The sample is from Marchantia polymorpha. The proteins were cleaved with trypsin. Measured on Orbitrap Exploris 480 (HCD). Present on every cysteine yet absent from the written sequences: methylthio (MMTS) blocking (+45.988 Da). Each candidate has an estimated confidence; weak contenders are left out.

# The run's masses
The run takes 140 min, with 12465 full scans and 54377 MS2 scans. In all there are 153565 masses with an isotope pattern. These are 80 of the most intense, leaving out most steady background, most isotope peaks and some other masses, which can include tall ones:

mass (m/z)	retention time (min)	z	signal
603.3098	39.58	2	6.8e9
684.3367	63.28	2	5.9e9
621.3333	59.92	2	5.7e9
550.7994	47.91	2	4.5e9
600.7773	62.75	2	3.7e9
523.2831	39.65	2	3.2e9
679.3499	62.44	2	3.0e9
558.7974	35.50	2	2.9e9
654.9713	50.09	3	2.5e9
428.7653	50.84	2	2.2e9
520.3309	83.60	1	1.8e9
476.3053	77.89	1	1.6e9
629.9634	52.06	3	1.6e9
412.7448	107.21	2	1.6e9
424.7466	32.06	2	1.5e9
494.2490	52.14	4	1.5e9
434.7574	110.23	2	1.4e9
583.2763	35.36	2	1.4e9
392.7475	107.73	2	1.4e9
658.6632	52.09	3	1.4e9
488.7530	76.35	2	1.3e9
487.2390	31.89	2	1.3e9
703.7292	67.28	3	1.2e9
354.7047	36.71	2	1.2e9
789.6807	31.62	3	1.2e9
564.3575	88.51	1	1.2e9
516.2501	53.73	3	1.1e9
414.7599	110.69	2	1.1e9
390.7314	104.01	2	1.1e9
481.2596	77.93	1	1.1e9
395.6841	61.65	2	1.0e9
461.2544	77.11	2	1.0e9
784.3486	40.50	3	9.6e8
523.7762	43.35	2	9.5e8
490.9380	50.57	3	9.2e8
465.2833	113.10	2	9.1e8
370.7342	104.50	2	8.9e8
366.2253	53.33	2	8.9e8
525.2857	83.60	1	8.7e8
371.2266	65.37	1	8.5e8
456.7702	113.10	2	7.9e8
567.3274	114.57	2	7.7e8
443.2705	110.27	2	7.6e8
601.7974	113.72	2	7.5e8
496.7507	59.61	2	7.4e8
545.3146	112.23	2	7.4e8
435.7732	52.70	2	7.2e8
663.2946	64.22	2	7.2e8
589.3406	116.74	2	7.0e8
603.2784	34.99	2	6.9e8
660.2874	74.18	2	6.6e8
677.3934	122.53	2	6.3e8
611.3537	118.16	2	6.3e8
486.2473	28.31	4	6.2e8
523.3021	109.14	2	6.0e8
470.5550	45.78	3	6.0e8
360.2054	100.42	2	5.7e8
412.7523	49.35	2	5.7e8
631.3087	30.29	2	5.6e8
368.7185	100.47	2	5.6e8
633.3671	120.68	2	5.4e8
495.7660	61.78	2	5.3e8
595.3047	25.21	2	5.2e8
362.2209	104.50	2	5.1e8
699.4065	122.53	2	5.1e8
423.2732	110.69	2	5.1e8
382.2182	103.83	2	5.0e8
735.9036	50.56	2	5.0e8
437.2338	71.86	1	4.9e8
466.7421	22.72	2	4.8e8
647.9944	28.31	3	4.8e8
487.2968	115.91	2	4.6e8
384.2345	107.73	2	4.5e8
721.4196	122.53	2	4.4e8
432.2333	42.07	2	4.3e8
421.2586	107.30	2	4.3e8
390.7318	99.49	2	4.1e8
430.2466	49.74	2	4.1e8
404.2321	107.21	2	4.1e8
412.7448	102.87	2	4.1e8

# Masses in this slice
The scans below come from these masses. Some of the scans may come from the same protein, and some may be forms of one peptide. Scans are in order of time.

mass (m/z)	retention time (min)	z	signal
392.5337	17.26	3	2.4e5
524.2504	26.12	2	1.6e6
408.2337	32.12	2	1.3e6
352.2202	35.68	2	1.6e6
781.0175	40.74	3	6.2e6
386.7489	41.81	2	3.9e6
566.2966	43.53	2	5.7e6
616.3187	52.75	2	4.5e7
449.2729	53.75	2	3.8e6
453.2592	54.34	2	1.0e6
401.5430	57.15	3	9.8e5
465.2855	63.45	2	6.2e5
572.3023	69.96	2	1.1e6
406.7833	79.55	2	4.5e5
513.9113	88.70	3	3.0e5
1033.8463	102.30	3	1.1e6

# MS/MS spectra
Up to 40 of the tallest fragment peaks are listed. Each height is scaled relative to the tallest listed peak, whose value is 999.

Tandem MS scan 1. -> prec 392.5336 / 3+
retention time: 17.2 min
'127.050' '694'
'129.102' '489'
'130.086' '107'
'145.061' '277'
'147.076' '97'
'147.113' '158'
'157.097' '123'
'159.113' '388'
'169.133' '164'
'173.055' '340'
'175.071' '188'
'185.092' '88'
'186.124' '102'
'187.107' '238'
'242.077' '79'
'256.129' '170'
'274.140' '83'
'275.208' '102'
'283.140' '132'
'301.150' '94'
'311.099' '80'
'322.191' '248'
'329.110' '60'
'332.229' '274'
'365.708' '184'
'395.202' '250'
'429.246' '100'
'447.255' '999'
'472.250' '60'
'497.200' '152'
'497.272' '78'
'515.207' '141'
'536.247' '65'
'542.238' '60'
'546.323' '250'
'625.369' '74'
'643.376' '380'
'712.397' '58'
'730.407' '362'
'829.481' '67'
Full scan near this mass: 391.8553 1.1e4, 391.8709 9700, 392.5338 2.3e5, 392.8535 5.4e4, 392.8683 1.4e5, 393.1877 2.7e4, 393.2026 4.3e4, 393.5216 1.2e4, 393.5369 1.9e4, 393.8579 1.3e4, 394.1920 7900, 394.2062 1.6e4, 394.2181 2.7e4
Rank 1: GDSSVSPVN(+0.98)GKK, very high
From: Uncharacterized protein (AXG93_4360s1130, A0A176W1C0)
Interpreted peaks:
447.255: y_4
129.102: y_1-H2O
159.113: int(SV-CO)
643.376: y_6
730.407: y_7
173.055: b_2
145.061: a_2
332.229: y_3
546.323: y_5
322.191: y_6²⁺
187.107: int(SV)
175.071: int(SS)
365.708: y_7²⁺
256.129: int(SSV-H2O)
147.113: y_1
515.207: b_6-H2O
157.097: int(SP-CO)
130.086: y_1-NH3
186.124: int(GK)
275.208: y_2
429.246: y_4-H2O
147.076: int(SS-CO)
301.150: int(N(+0.98)GK)
185.092: int(SP)
274.140: int(SSV)
242.077: b_3-H2O
497.272: int(PVN(+0.98)GK)
829.481: y_8
329.110: b_4-H2O
712.397: y_7-H2O

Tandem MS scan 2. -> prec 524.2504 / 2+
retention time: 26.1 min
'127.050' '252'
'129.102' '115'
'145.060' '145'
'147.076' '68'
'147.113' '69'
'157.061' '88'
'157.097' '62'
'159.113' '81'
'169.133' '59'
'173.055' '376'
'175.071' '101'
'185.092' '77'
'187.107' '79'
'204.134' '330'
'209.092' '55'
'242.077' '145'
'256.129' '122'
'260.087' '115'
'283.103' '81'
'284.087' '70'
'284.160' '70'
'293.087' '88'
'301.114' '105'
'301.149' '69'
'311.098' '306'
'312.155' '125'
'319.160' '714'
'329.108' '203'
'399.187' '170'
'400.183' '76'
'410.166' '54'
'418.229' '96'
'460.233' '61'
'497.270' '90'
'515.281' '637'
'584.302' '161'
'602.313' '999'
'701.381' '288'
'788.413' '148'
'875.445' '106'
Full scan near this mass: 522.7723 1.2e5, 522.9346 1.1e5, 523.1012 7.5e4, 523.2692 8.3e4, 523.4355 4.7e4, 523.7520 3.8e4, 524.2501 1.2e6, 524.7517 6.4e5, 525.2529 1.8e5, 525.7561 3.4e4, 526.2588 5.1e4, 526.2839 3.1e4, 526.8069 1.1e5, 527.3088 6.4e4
Relative to scan 1, this peptide measures about 128.09 Da lighter. Recurring here: that scan's b_2 and y_1. Moved by the same mass: scan 1's y_3 to 204.134 (y_2 here), y_4 to 319.160 (y_3 here), y_5 to 418.229 (y_4 here), y_6 to 515.281 (y_5 here), y_7 to 602.313 (y_6 here).
Rank 1: GDSSVSPVN(+0.98)GK, very high
From: Uncharacterized protein (AXG93_4360s1130, A0A176W1C0)
Interpreted peaks:
602.313: y_6
319.160: y_3
515.281: y_5
173.055: b_2
204.134: y_2
701.381: y_7
329.108: b_4-H2O
399.187: int(SPVN(+0.98))
584.302: y_6-H2O
788.413: y_8
145.060: a_2
242.077: b_3-H2O
312.155: int(PVN(+0.98))
129.102: y_1-H2O
260.087: b_3
875.445: y_9
175.071: int(SS)
418.229: y_4
157.061: int(SS-H2O)
187.107: y_2-NH3
185.092: int(SP)
284.160: int(VSP)
147.113: y_1
301.149: y_3-H2O
147.076: int(SS-CO)
157.097: int(SP-CO)

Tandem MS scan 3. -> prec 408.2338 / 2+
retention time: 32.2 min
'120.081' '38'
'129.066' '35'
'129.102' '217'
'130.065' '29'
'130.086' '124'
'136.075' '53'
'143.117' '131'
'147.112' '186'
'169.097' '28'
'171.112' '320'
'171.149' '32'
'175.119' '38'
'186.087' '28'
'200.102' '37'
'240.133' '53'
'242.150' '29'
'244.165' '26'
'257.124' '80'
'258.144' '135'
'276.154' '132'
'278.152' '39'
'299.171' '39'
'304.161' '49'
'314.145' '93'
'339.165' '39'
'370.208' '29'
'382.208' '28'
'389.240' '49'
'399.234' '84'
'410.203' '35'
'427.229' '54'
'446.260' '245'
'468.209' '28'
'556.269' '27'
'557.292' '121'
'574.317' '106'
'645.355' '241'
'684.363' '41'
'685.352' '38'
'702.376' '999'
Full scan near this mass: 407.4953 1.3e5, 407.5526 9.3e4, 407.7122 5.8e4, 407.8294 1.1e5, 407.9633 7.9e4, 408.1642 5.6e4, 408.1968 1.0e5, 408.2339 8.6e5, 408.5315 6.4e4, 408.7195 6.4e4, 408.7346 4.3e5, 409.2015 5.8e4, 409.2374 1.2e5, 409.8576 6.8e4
Rank 1: LGAQGLEK, very high
From: DNA polymerase V (AXG93_1513s1160, A0A176W9J4)
Interpreted peaks:
702.376: y_7
171.112: b_2
446.260: y_4
645.355: y_6
129.102: y_1-H2O
147.112: y_1
258.144: y_2-H2O
276.154: y_2
143.117: a_2
130.086: y_1-NH3
557.292: y_5-NH3
574.317: y_5
314.145: int(GAQG)
399.234: a_5
257.124: int(GAQ)
427.229: b_5
389.240: y_3
684.363: y_7-H2O
299.171: int(QGL)
685.352: y_7-NH3
200.102: int(AQ)
410.203: b_5-NH3
129.066: int(GA)
242.150: b_3
370.208: b_4
186.087: int(QG)

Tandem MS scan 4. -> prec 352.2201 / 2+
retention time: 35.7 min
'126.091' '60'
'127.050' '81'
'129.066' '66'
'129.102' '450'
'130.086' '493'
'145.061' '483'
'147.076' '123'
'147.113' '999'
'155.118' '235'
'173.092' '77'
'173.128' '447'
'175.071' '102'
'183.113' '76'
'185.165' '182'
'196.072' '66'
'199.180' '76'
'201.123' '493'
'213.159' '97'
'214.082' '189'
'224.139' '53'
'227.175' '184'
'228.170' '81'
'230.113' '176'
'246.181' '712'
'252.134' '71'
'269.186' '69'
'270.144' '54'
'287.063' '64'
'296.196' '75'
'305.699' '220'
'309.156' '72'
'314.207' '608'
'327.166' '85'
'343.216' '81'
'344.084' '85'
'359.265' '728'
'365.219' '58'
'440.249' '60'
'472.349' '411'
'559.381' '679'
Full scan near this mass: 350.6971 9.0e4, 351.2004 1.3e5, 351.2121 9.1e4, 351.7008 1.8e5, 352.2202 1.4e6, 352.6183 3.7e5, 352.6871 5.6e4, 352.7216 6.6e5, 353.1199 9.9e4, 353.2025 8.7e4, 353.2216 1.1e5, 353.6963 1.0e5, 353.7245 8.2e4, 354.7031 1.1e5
Rank 1: GSSLLVK, very high
From: DNA polymerase V (AXG93_1513s1160, A0A176W9J4)
Interpreted peaks:
147.113: y_1
359.265: y_3
246.181: y_2
559.381: y_5
314.207: int(SLL)
130.086: y_1-NH3
201.123: int(SL)
145.061: b_2
129.102: y_1-H2O
173.128: int(SL-CO)
472.349: y_4
214.082: b_3-H2O
227.175: int(LL)
185.165: int(LV-CO)
147.076: int(SS-CO)
175.071: int(SS)
213.159: int(LV)
327.166: b_4-H2O
127.050: b_2-H2O
228.170: y_2-H2O
343.216: p-H2O²⁺
199.180: int(LL-CO)
183.113: int(SL-H2O)
296.196: int(SLL-H2O)
440.249: b_5-H2O

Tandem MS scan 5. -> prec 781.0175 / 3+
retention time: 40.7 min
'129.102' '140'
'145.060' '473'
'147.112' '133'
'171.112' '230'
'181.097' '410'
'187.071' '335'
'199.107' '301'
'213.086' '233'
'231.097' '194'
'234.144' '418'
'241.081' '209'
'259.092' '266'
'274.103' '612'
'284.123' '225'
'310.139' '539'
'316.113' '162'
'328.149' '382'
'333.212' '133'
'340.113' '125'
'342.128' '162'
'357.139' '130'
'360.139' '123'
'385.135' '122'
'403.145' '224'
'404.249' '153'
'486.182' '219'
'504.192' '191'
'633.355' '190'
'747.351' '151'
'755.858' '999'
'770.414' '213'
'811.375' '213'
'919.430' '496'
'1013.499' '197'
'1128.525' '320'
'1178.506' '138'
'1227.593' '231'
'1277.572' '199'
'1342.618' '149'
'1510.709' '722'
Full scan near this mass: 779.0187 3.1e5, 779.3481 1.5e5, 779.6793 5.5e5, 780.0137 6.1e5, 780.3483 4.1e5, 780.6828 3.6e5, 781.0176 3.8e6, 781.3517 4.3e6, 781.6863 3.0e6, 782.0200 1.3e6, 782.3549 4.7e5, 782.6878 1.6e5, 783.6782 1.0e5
Rank 1: SGEETPTEPADVDNEHTQAVSK, very high
From: Uncharacterized protein (AXG93_4360s1130, A0A176W1C0)
Interpreted peaks:
755.858: y_14²⁺
1510.709: y_14
274.103: b_3
310.139: int(ETP-H2O)
919.430: y_17²⁺
145.060: b_2
234.144: y_2
181.097: int(TP-H2O)
328.149: int(ETP)
187.071: int(GE)
1128.525: y_10
199.107: int(TP)
259.092: int(EE)
213.086: int(ET-H2O)
1227.593: y_11
171.112: int(AV)
284.123: int(PAD)
403.145: b_4
486.182: b_5-H2O
811.375: y_15-H2O²⁺
770.414: y_7
241.081: int(EE-H2O)
1013.499: y_9
231.097: int(ET)
504.192: b_5
633.355: y_6
342.128: int(EET-H2O)
316.113: int(GEE)
404.249: y_4
747.351: y_14-NH3²⁺
1342.618: y_12
129.102: y_1-H2O
333.212: y_3
147.112: y_1
360.139: int(EET)
385.135: b_4-H2O

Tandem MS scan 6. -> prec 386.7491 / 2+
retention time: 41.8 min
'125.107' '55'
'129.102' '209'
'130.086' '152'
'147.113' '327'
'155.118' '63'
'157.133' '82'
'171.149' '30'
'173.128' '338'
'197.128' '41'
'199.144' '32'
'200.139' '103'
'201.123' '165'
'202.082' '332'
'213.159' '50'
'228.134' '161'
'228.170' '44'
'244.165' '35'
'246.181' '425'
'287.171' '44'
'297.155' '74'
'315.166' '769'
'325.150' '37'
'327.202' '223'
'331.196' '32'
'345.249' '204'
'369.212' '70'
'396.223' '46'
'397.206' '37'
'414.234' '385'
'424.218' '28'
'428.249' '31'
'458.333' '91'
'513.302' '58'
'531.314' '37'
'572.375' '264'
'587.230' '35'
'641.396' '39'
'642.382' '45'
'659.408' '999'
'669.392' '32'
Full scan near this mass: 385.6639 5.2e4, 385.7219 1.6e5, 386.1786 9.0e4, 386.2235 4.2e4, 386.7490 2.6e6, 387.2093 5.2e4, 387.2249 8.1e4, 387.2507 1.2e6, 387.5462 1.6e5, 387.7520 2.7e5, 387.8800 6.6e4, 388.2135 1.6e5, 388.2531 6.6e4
Rank 1: LSNLVVK, very high
From: DNA polymerase V (AXG93_1513s1160, A0A176W9J4)
Interpreted peaks:
659.408: y_6
315.166: b_3
246.181: y_2
414.234: int(SNLV)
173.128: a_2
202.082: int(SN)
147.113: y_1
572.375: y_5
327.202: int(NLV)
129.102: y_1-H2O
345.249: y_3
201.123: b_2
228.134: int(NL)
130.086: y_1-NH3
200.139: int(NL-CO)
458.333: y_4
297.155: b_3-H2O
213.159: int(LV)
642.382: y_6-NH3
228.170: y_2-H2O
287.171: a_3
641.396: y_6-H2O
199.144: int(VV)
428.249: b_4
171.149: int(VV-CO)

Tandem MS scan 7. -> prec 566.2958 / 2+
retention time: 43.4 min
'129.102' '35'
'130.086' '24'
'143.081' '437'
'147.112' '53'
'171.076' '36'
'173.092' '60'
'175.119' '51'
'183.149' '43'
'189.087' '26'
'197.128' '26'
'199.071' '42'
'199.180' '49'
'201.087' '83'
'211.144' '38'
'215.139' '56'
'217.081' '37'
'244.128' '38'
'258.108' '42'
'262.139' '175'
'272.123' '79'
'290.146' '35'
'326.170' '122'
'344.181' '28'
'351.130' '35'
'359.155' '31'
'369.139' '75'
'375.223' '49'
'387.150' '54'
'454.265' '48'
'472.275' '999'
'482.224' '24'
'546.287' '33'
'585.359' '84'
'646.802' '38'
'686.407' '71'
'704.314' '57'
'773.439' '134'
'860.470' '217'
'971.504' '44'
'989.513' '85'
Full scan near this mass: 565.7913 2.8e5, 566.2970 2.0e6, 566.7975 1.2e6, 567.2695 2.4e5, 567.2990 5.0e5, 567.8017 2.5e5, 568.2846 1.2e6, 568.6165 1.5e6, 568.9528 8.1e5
Rank 1: AAESSTIPLDK, very high
From: Uncharacterized protein (AXG93_4360s1130, A0A176W1C0)
Interpreted peaks:
472.275: y_4
143.081: b_2
860.470: y_8
262.139: y_2
773.439: y_7
326.170: int(PLD)
989.513: y_9
585.359: y_5
201.087: int(AE)
272.123: b_3
686.407: y_6
173.092: int(AE-CO)
215.139: int(TI)
147.112: y_1
375.223: y_3
454.265: y_4-H2O
971.504: y_9-H2O
183.149: int(IP-CO)
199.071: int(ES-H2O)
244.128: a_3
211.144: int(IP)
217.081: int(ES)
171.076: int(ST-H2O)
129.102: y_1-H2O
359.155: b_4
189.087: int(ST)
197.128: int(TI-H2O)
130.086: y_1-NH3

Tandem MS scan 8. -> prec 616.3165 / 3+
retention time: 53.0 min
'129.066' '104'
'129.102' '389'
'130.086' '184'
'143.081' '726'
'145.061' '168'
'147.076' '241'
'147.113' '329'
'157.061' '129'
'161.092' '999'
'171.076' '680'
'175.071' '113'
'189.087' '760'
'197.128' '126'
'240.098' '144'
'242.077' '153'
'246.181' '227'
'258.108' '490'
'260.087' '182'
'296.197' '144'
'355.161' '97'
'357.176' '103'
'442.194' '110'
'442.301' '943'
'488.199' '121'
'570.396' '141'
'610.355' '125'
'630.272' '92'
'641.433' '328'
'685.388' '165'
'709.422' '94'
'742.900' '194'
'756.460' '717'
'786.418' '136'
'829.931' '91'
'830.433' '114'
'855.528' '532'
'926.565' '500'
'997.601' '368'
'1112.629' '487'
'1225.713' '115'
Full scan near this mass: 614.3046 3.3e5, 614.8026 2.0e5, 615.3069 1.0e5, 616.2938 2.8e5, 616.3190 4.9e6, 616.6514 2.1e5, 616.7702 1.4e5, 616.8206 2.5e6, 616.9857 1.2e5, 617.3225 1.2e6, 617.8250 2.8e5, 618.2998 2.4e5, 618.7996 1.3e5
Rank 1: STSSN(+0.98)GSLDAAVDAKPVVK, very high
From: DNA polymerase V (AXG93_1513s1160, A0A176W9J4)
Interpreted peaks:
161.092: a_2
442.301: y_4
189.087: b_2
143.081: int(AA)
756.460: y_7
171.076: b_2-H2O
855.528: y_8
926.565: y_9
258.108: b_3-H2O
1112.629: y_11
129.102: y_1-H2O
997.601: y_10
147.113: y_1
641.433: y_6
147.076: int(SS-CO)
246.181: y_2
742.900: y_15²⁺
130.086: y_1-NH3
260.087: int(SN(+0.98)G)
145.061: int(GS)
685.388: y_14²⁺
242.077: int(SN(+0.98)G-H2O)
296.197: int(PVV)
570.396: y_5
786.418: y_16²⁺
157.061: int(SS-H2O)
197.128: int(PV)
1225.713: y_12
830.433: y_17²⁺ iso1
175.071: int(SS)
357.176: int(DAAV)
829.931: y_17²⁺

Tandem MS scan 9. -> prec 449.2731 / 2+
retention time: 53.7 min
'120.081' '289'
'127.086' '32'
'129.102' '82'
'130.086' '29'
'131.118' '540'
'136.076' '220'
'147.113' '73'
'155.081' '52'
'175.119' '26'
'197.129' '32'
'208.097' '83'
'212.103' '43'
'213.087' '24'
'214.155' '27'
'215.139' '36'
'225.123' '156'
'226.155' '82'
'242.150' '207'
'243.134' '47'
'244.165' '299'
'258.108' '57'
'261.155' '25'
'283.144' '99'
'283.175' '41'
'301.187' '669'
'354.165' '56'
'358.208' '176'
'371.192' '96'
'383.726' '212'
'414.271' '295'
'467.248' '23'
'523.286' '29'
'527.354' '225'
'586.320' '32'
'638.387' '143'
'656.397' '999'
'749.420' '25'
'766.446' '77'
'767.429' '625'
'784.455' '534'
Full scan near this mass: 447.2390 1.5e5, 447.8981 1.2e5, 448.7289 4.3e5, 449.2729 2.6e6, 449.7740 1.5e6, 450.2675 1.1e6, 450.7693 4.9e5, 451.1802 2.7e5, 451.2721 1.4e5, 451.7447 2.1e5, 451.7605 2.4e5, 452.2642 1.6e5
Rank 1: LQELLGPK, very high
From: DNA polymerase V (AXG93_1513s1160, A0A176W9J4)
Interpreted peaks:
656.397: y_6
301.187: y_3
767.429: y_7-NH3
784.455: y_7
244.165: y_2
414.271: y_4
527.354: y_5
383.726: y_7-H2O²⁺
242.150: b_2
225.123: b_2-NH3
638.387: y_6-H2O
371.192: b_3
129.102: y_1-H2O
226.155: y_2-H2O
766.446: y_7-H2O
147.113: y_1
258.108: int(QE)
354.165: b_3-NH3
155.081: int(GP)
243.134: int(EL)
283.175: y_3-H2O
215.139: int(EL-CO)
127.086: int(GP-CO)
130.086: y_1-NH3
214.155: a_2
467.248: b_4-NH3

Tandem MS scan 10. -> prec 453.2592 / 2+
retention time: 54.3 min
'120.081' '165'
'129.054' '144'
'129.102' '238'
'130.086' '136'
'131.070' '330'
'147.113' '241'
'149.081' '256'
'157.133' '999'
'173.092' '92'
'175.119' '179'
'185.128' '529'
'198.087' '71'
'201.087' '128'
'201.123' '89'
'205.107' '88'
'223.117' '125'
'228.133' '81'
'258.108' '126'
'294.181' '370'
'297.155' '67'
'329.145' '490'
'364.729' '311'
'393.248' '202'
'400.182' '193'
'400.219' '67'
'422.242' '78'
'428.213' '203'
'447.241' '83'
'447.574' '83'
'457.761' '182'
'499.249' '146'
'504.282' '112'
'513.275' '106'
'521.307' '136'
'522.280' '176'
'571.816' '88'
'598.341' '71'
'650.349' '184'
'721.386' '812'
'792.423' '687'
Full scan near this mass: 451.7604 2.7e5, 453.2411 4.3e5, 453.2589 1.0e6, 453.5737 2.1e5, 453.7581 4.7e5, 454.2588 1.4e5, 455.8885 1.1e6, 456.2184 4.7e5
Rank 1: LAAEQVFK, very high
From: DNA polymerase V (AXG93_1513s1160, A0A176W9J4)
Interpreted peaks:
157.133: a_2
721.386: y_6
792.423: y_7
185.128: b_2
329.145: int(AEQ)
294.181: y_2
147.113: y_1
129.102: y_1-H2O
428.213: int(AEQV)
393.248: y_3
400.182: int(AAEQ)
650.349: y_5
120.081: immonium F
130.086: y_1-NH3
521.307: y_4
201.087: int(AE)
258.108: int(EQ)
504.282: y_4-NH3
173.092: int(AE-CO)
228.133: int(QV)

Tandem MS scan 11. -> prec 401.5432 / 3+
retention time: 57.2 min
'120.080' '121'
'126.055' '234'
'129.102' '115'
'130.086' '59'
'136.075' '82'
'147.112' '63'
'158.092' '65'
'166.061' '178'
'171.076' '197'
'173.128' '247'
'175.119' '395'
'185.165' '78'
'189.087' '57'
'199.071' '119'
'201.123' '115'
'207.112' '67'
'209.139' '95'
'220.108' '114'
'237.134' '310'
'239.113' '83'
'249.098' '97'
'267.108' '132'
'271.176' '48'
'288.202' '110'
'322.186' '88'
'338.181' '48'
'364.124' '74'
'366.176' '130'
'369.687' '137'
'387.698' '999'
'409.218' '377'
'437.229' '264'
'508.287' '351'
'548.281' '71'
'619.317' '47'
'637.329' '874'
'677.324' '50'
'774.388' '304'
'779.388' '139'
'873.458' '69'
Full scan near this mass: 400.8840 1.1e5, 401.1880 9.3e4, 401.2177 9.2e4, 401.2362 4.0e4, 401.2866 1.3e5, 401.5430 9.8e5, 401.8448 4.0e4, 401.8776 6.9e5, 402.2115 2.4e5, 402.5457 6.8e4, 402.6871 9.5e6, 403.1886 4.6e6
Rank 1: ESIVHEVSFR, very high
From: Uncharacterized protein (AXG93_4360s1130, A0A176W1C0)
Interpreted peaks:
387.698: y_6²⁺
637.329: y_5
175.119: y_1
409.218: y_3
508.287: y_4
237.134: int(VH)
774.388: y_6
437.229: y_7²⁺
173.128: int(SI-CO)
267.108: int(HE)
366.176: int(VHE)
120.080: immonium F
199.071: b_2-H2O
201.123: int(SI)
249.098: int(HE-H2O)
209.139: int(VH-CO)
322.186: y_2
239.113: int(HE-CO)
548.281: b_5-H2O
873.458: y_7
158.092: y_1-NH3
189.087: a_2
677.324: b_6-H2O
619.317: y_5-H2O

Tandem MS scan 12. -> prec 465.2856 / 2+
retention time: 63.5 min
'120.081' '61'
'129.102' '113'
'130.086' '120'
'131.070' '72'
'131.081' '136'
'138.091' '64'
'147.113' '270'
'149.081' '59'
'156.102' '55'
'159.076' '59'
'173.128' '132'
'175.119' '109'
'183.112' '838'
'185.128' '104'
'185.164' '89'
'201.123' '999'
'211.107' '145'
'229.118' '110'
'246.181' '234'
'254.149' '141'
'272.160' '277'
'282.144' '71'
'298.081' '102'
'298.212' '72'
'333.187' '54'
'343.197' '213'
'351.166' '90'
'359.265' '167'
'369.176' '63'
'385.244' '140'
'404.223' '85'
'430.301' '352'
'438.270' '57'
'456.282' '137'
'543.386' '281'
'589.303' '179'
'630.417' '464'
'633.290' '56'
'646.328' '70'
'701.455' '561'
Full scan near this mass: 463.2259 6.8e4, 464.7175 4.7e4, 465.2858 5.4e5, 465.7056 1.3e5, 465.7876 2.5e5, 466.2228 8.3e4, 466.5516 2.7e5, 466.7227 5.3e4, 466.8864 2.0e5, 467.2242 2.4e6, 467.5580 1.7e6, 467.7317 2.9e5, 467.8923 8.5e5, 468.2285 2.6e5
Rank 1: EVASLALVK, very high
From: DNA polymerase V (AXG93_1513s1160, A0A176W9J4)
Interpreted peaks:
201.123: a_2
701.455: y_7
630.417: y_6
430.301: y_4
543.386: y_5
272.160: a_3
147.113: y_1
246.181: y_2
343.197: int(ASLA)
359.265: y_3
211.107: b_2-H2O
385.244: int(SLAL)
456.282: p-H2O²⁺
131.081: int(AS-CO)
130.086: y_1-NH3
129.102: y_1-H2O
229.118: b_2
185.128: int(LA)
298.212: int(LAL)
282.144: b_3-H2O
369.176: b_4-H2O
159.076: int(AS)

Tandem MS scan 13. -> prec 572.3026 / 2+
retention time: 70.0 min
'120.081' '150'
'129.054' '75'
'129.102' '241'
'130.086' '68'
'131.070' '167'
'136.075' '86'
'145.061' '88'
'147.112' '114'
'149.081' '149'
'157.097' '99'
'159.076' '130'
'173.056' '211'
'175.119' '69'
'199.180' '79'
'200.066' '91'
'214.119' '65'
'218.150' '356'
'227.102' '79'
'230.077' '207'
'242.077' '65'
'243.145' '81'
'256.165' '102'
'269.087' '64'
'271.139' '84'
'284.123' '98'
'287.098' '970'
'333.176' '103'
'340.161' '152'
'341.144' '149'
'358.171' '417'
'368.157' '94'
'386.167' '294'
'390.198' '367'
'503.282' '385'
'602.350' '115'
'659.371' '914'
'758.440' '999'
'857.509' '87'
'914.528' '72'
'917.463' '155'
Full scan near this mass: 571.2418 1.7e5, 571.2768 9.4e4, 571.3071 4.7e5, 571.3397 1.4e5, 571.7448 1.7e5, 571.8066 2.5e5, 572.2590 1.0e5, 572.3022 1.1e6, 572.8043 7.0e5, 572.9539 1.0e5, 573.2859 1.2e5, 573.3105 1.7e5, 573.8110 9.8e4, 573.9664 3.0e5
Rank 1: DGGGVVGVLGDAK, very high
From: DNA polymerase V (AXG93_1513s1160, A0A176W9J4)
Interpreted peaks:
758.440: y_8
287.098: b_4
659.371: y_7
358.171: a_5
503.282: y_5
390.198: y_4
218.150: y_2
386.167: b_5
129.102: y_1-H2O
173.056: b_2
230.077: b_3
602.350: y_6
147.112: y_1
333.176: y_3
256.165: int(GVV)
157.097: int(GV)
368.157: b_5-H2O
145.061: a_2
857.509: y_9
271.139: int(GGGV)
914.528: y_10
130.086: y_1-NH3
214.119: int(GGV)
269.087: b_4-H2O

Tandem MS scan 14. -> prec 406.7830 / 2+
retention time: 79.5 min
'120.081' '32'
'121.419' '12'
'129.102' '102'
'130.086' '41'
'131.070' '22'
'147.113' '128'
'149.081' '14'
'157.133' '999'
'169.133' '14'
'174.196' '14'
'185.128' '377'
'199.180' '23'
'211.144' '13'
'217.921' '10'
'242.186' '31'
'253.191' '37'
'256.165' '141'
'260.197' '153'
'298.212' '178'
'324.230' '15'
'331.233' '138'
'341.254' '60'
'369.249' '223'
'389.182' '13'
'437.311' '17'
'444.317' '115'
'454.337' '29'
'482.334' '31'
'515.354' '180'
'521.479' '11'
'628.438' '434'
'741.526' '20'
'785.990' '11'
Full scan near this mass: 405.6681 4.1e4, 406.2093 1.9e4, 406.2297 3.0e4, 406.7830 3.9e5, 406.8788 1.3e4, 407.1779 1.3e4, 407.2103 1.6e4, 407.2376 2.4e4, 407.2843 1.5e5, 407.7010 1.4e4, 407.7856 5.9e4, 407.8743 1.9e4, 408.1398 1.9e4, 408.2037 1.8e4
Rank 1: AILALALK, very high
From: Uncharacterized protein (AXG93_4360s1130, A0A176W1C0)
Interpreted peaks:
157.133: a_2
628.438: y_6
185.128: b_2
369.249: b_4
515.354: y_5
298.212: b_3
260.197: y_2
256.165: int(ALA)
331.233: y_3
147.113: y_1
444.317: y_4
129.102: y_1-H2O
341.254: a_4
130.086: y_1-NH3
482.334: b_5
242.186: y_2-H2O
454.337: a_5
741.526: y_7

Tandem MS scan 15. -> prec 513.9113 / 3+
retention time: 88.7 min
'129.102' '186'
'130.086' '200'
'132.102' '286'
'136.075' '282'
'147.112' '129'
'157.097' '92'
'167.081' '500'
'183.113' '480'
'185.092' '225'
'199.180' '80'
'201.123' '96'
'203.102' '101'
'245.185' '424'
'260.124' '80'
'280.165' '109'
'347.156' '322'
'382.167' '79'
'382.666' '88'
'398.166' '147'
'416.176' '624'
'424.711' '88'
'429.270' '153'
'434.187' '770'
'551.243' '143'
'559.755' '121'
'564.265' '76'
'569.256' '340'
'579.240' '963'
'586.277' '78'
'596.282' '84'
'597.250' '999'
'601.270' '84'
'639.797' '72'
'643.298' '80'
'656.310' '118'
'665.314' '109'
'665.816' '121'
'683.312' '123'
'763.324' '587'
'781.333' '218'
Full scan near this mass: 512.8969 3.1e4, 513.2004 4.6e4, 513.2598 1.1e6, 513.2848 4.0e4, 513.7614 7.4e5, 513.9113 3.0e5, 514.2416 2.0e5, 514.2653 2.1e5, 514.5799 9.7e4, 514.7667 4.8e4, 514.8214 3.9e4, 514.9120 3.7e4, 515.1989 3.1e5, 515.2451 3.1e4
Rank 1: no reliable match

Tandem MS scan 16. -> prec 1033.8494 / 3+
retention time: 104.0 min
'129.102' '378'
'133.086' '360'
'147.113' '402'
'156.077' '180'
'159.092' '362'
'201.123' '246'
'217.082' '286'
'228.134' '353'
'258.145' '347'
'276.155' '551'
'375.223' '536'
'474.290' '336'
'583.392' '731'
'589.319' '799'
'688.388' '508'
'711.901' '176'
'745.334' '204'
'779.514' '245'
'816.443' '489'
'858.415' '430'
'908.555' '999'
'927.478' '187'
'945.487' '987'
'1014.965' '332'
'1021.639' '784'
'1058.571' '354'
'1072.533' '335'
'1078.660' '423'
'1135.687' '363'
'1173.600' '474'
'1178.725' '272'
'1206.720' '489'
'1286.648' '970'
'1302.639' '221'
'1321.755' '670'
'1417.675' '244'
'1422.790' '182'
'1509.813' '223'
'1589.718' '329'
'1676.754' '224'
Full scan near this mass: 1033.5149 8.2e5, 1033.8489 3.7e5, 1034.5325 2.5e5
Rank 1: none found

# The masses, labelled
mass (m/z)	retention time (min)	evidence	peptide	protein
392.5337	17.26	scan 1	GDSSVSPVN(+0.98)GKK	Uncharacterized protein (A0A176W1C0)
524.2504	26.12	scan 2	GDSSVSPVN(+0.98)GK	Uncharacterized protein (A0A176W1C0)
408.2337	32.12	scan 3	LGAQGLEK	DNA polymerase V (A0A176W9J4)
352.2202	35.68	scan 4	GSSLLVK	DNA polymerase V (A0A176W9J4)
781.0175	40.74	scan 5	SGEETPTEPADVDNEHTQAVSK	Uncharacterized protein (A0A176W1C0)
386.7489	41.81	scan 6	LSNLVVK	DNA polymerase V (A0A176W9J4)
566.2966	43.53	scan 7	AAESSTIPLDK	Uncharacterized protein (A0A176W1C0)
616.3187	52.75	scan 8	STSSN(+0.98)GSLDAAVDAKPVVK	DNA polymerase V (A0A176W9J4)
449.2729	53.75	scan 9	LQELLGPK	DNA polymerase V (A0A176W9J4)
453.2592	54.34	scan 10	LAAEQVFK	DNA polymerase V (A0A176W9J4)
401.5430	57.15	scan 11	ESIVHEVSFR	Uncharacterized protein (A0A176W1C0)
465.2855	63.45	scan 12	EVASLALVK	DNA polymerase V (A0A176W9J4)
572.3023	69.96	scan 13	DGGGVVGVLGDAK	DNA polymerase V (A0A176W9J4)
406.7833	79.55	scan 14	AILALALK	Uncharacterized protein (A0A176W1C0)
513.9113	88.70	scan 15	not assigned	-
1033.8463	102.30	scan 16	not assigned	-

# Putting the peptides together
- Scans 1, 2, 5, 7, 11 and 14: 6 peptides of Uncharacterized protein (AXG93_4360s1130, A0A176W1C0). These scans cover residues 328-339, 395-404, 428-449 and 477-495 of its 526 residues.
- Scans 3, 4, 6, 8, 9, 10, 12 and 13: 8 peptides of DNA polymerase V (AXG93_1513s1160, A0A176W9J4). These scans cover residues 103-121, 159-165, 190-198, 379-386, 838-845, 928-940 and 1284-1298 of its 1299 residues.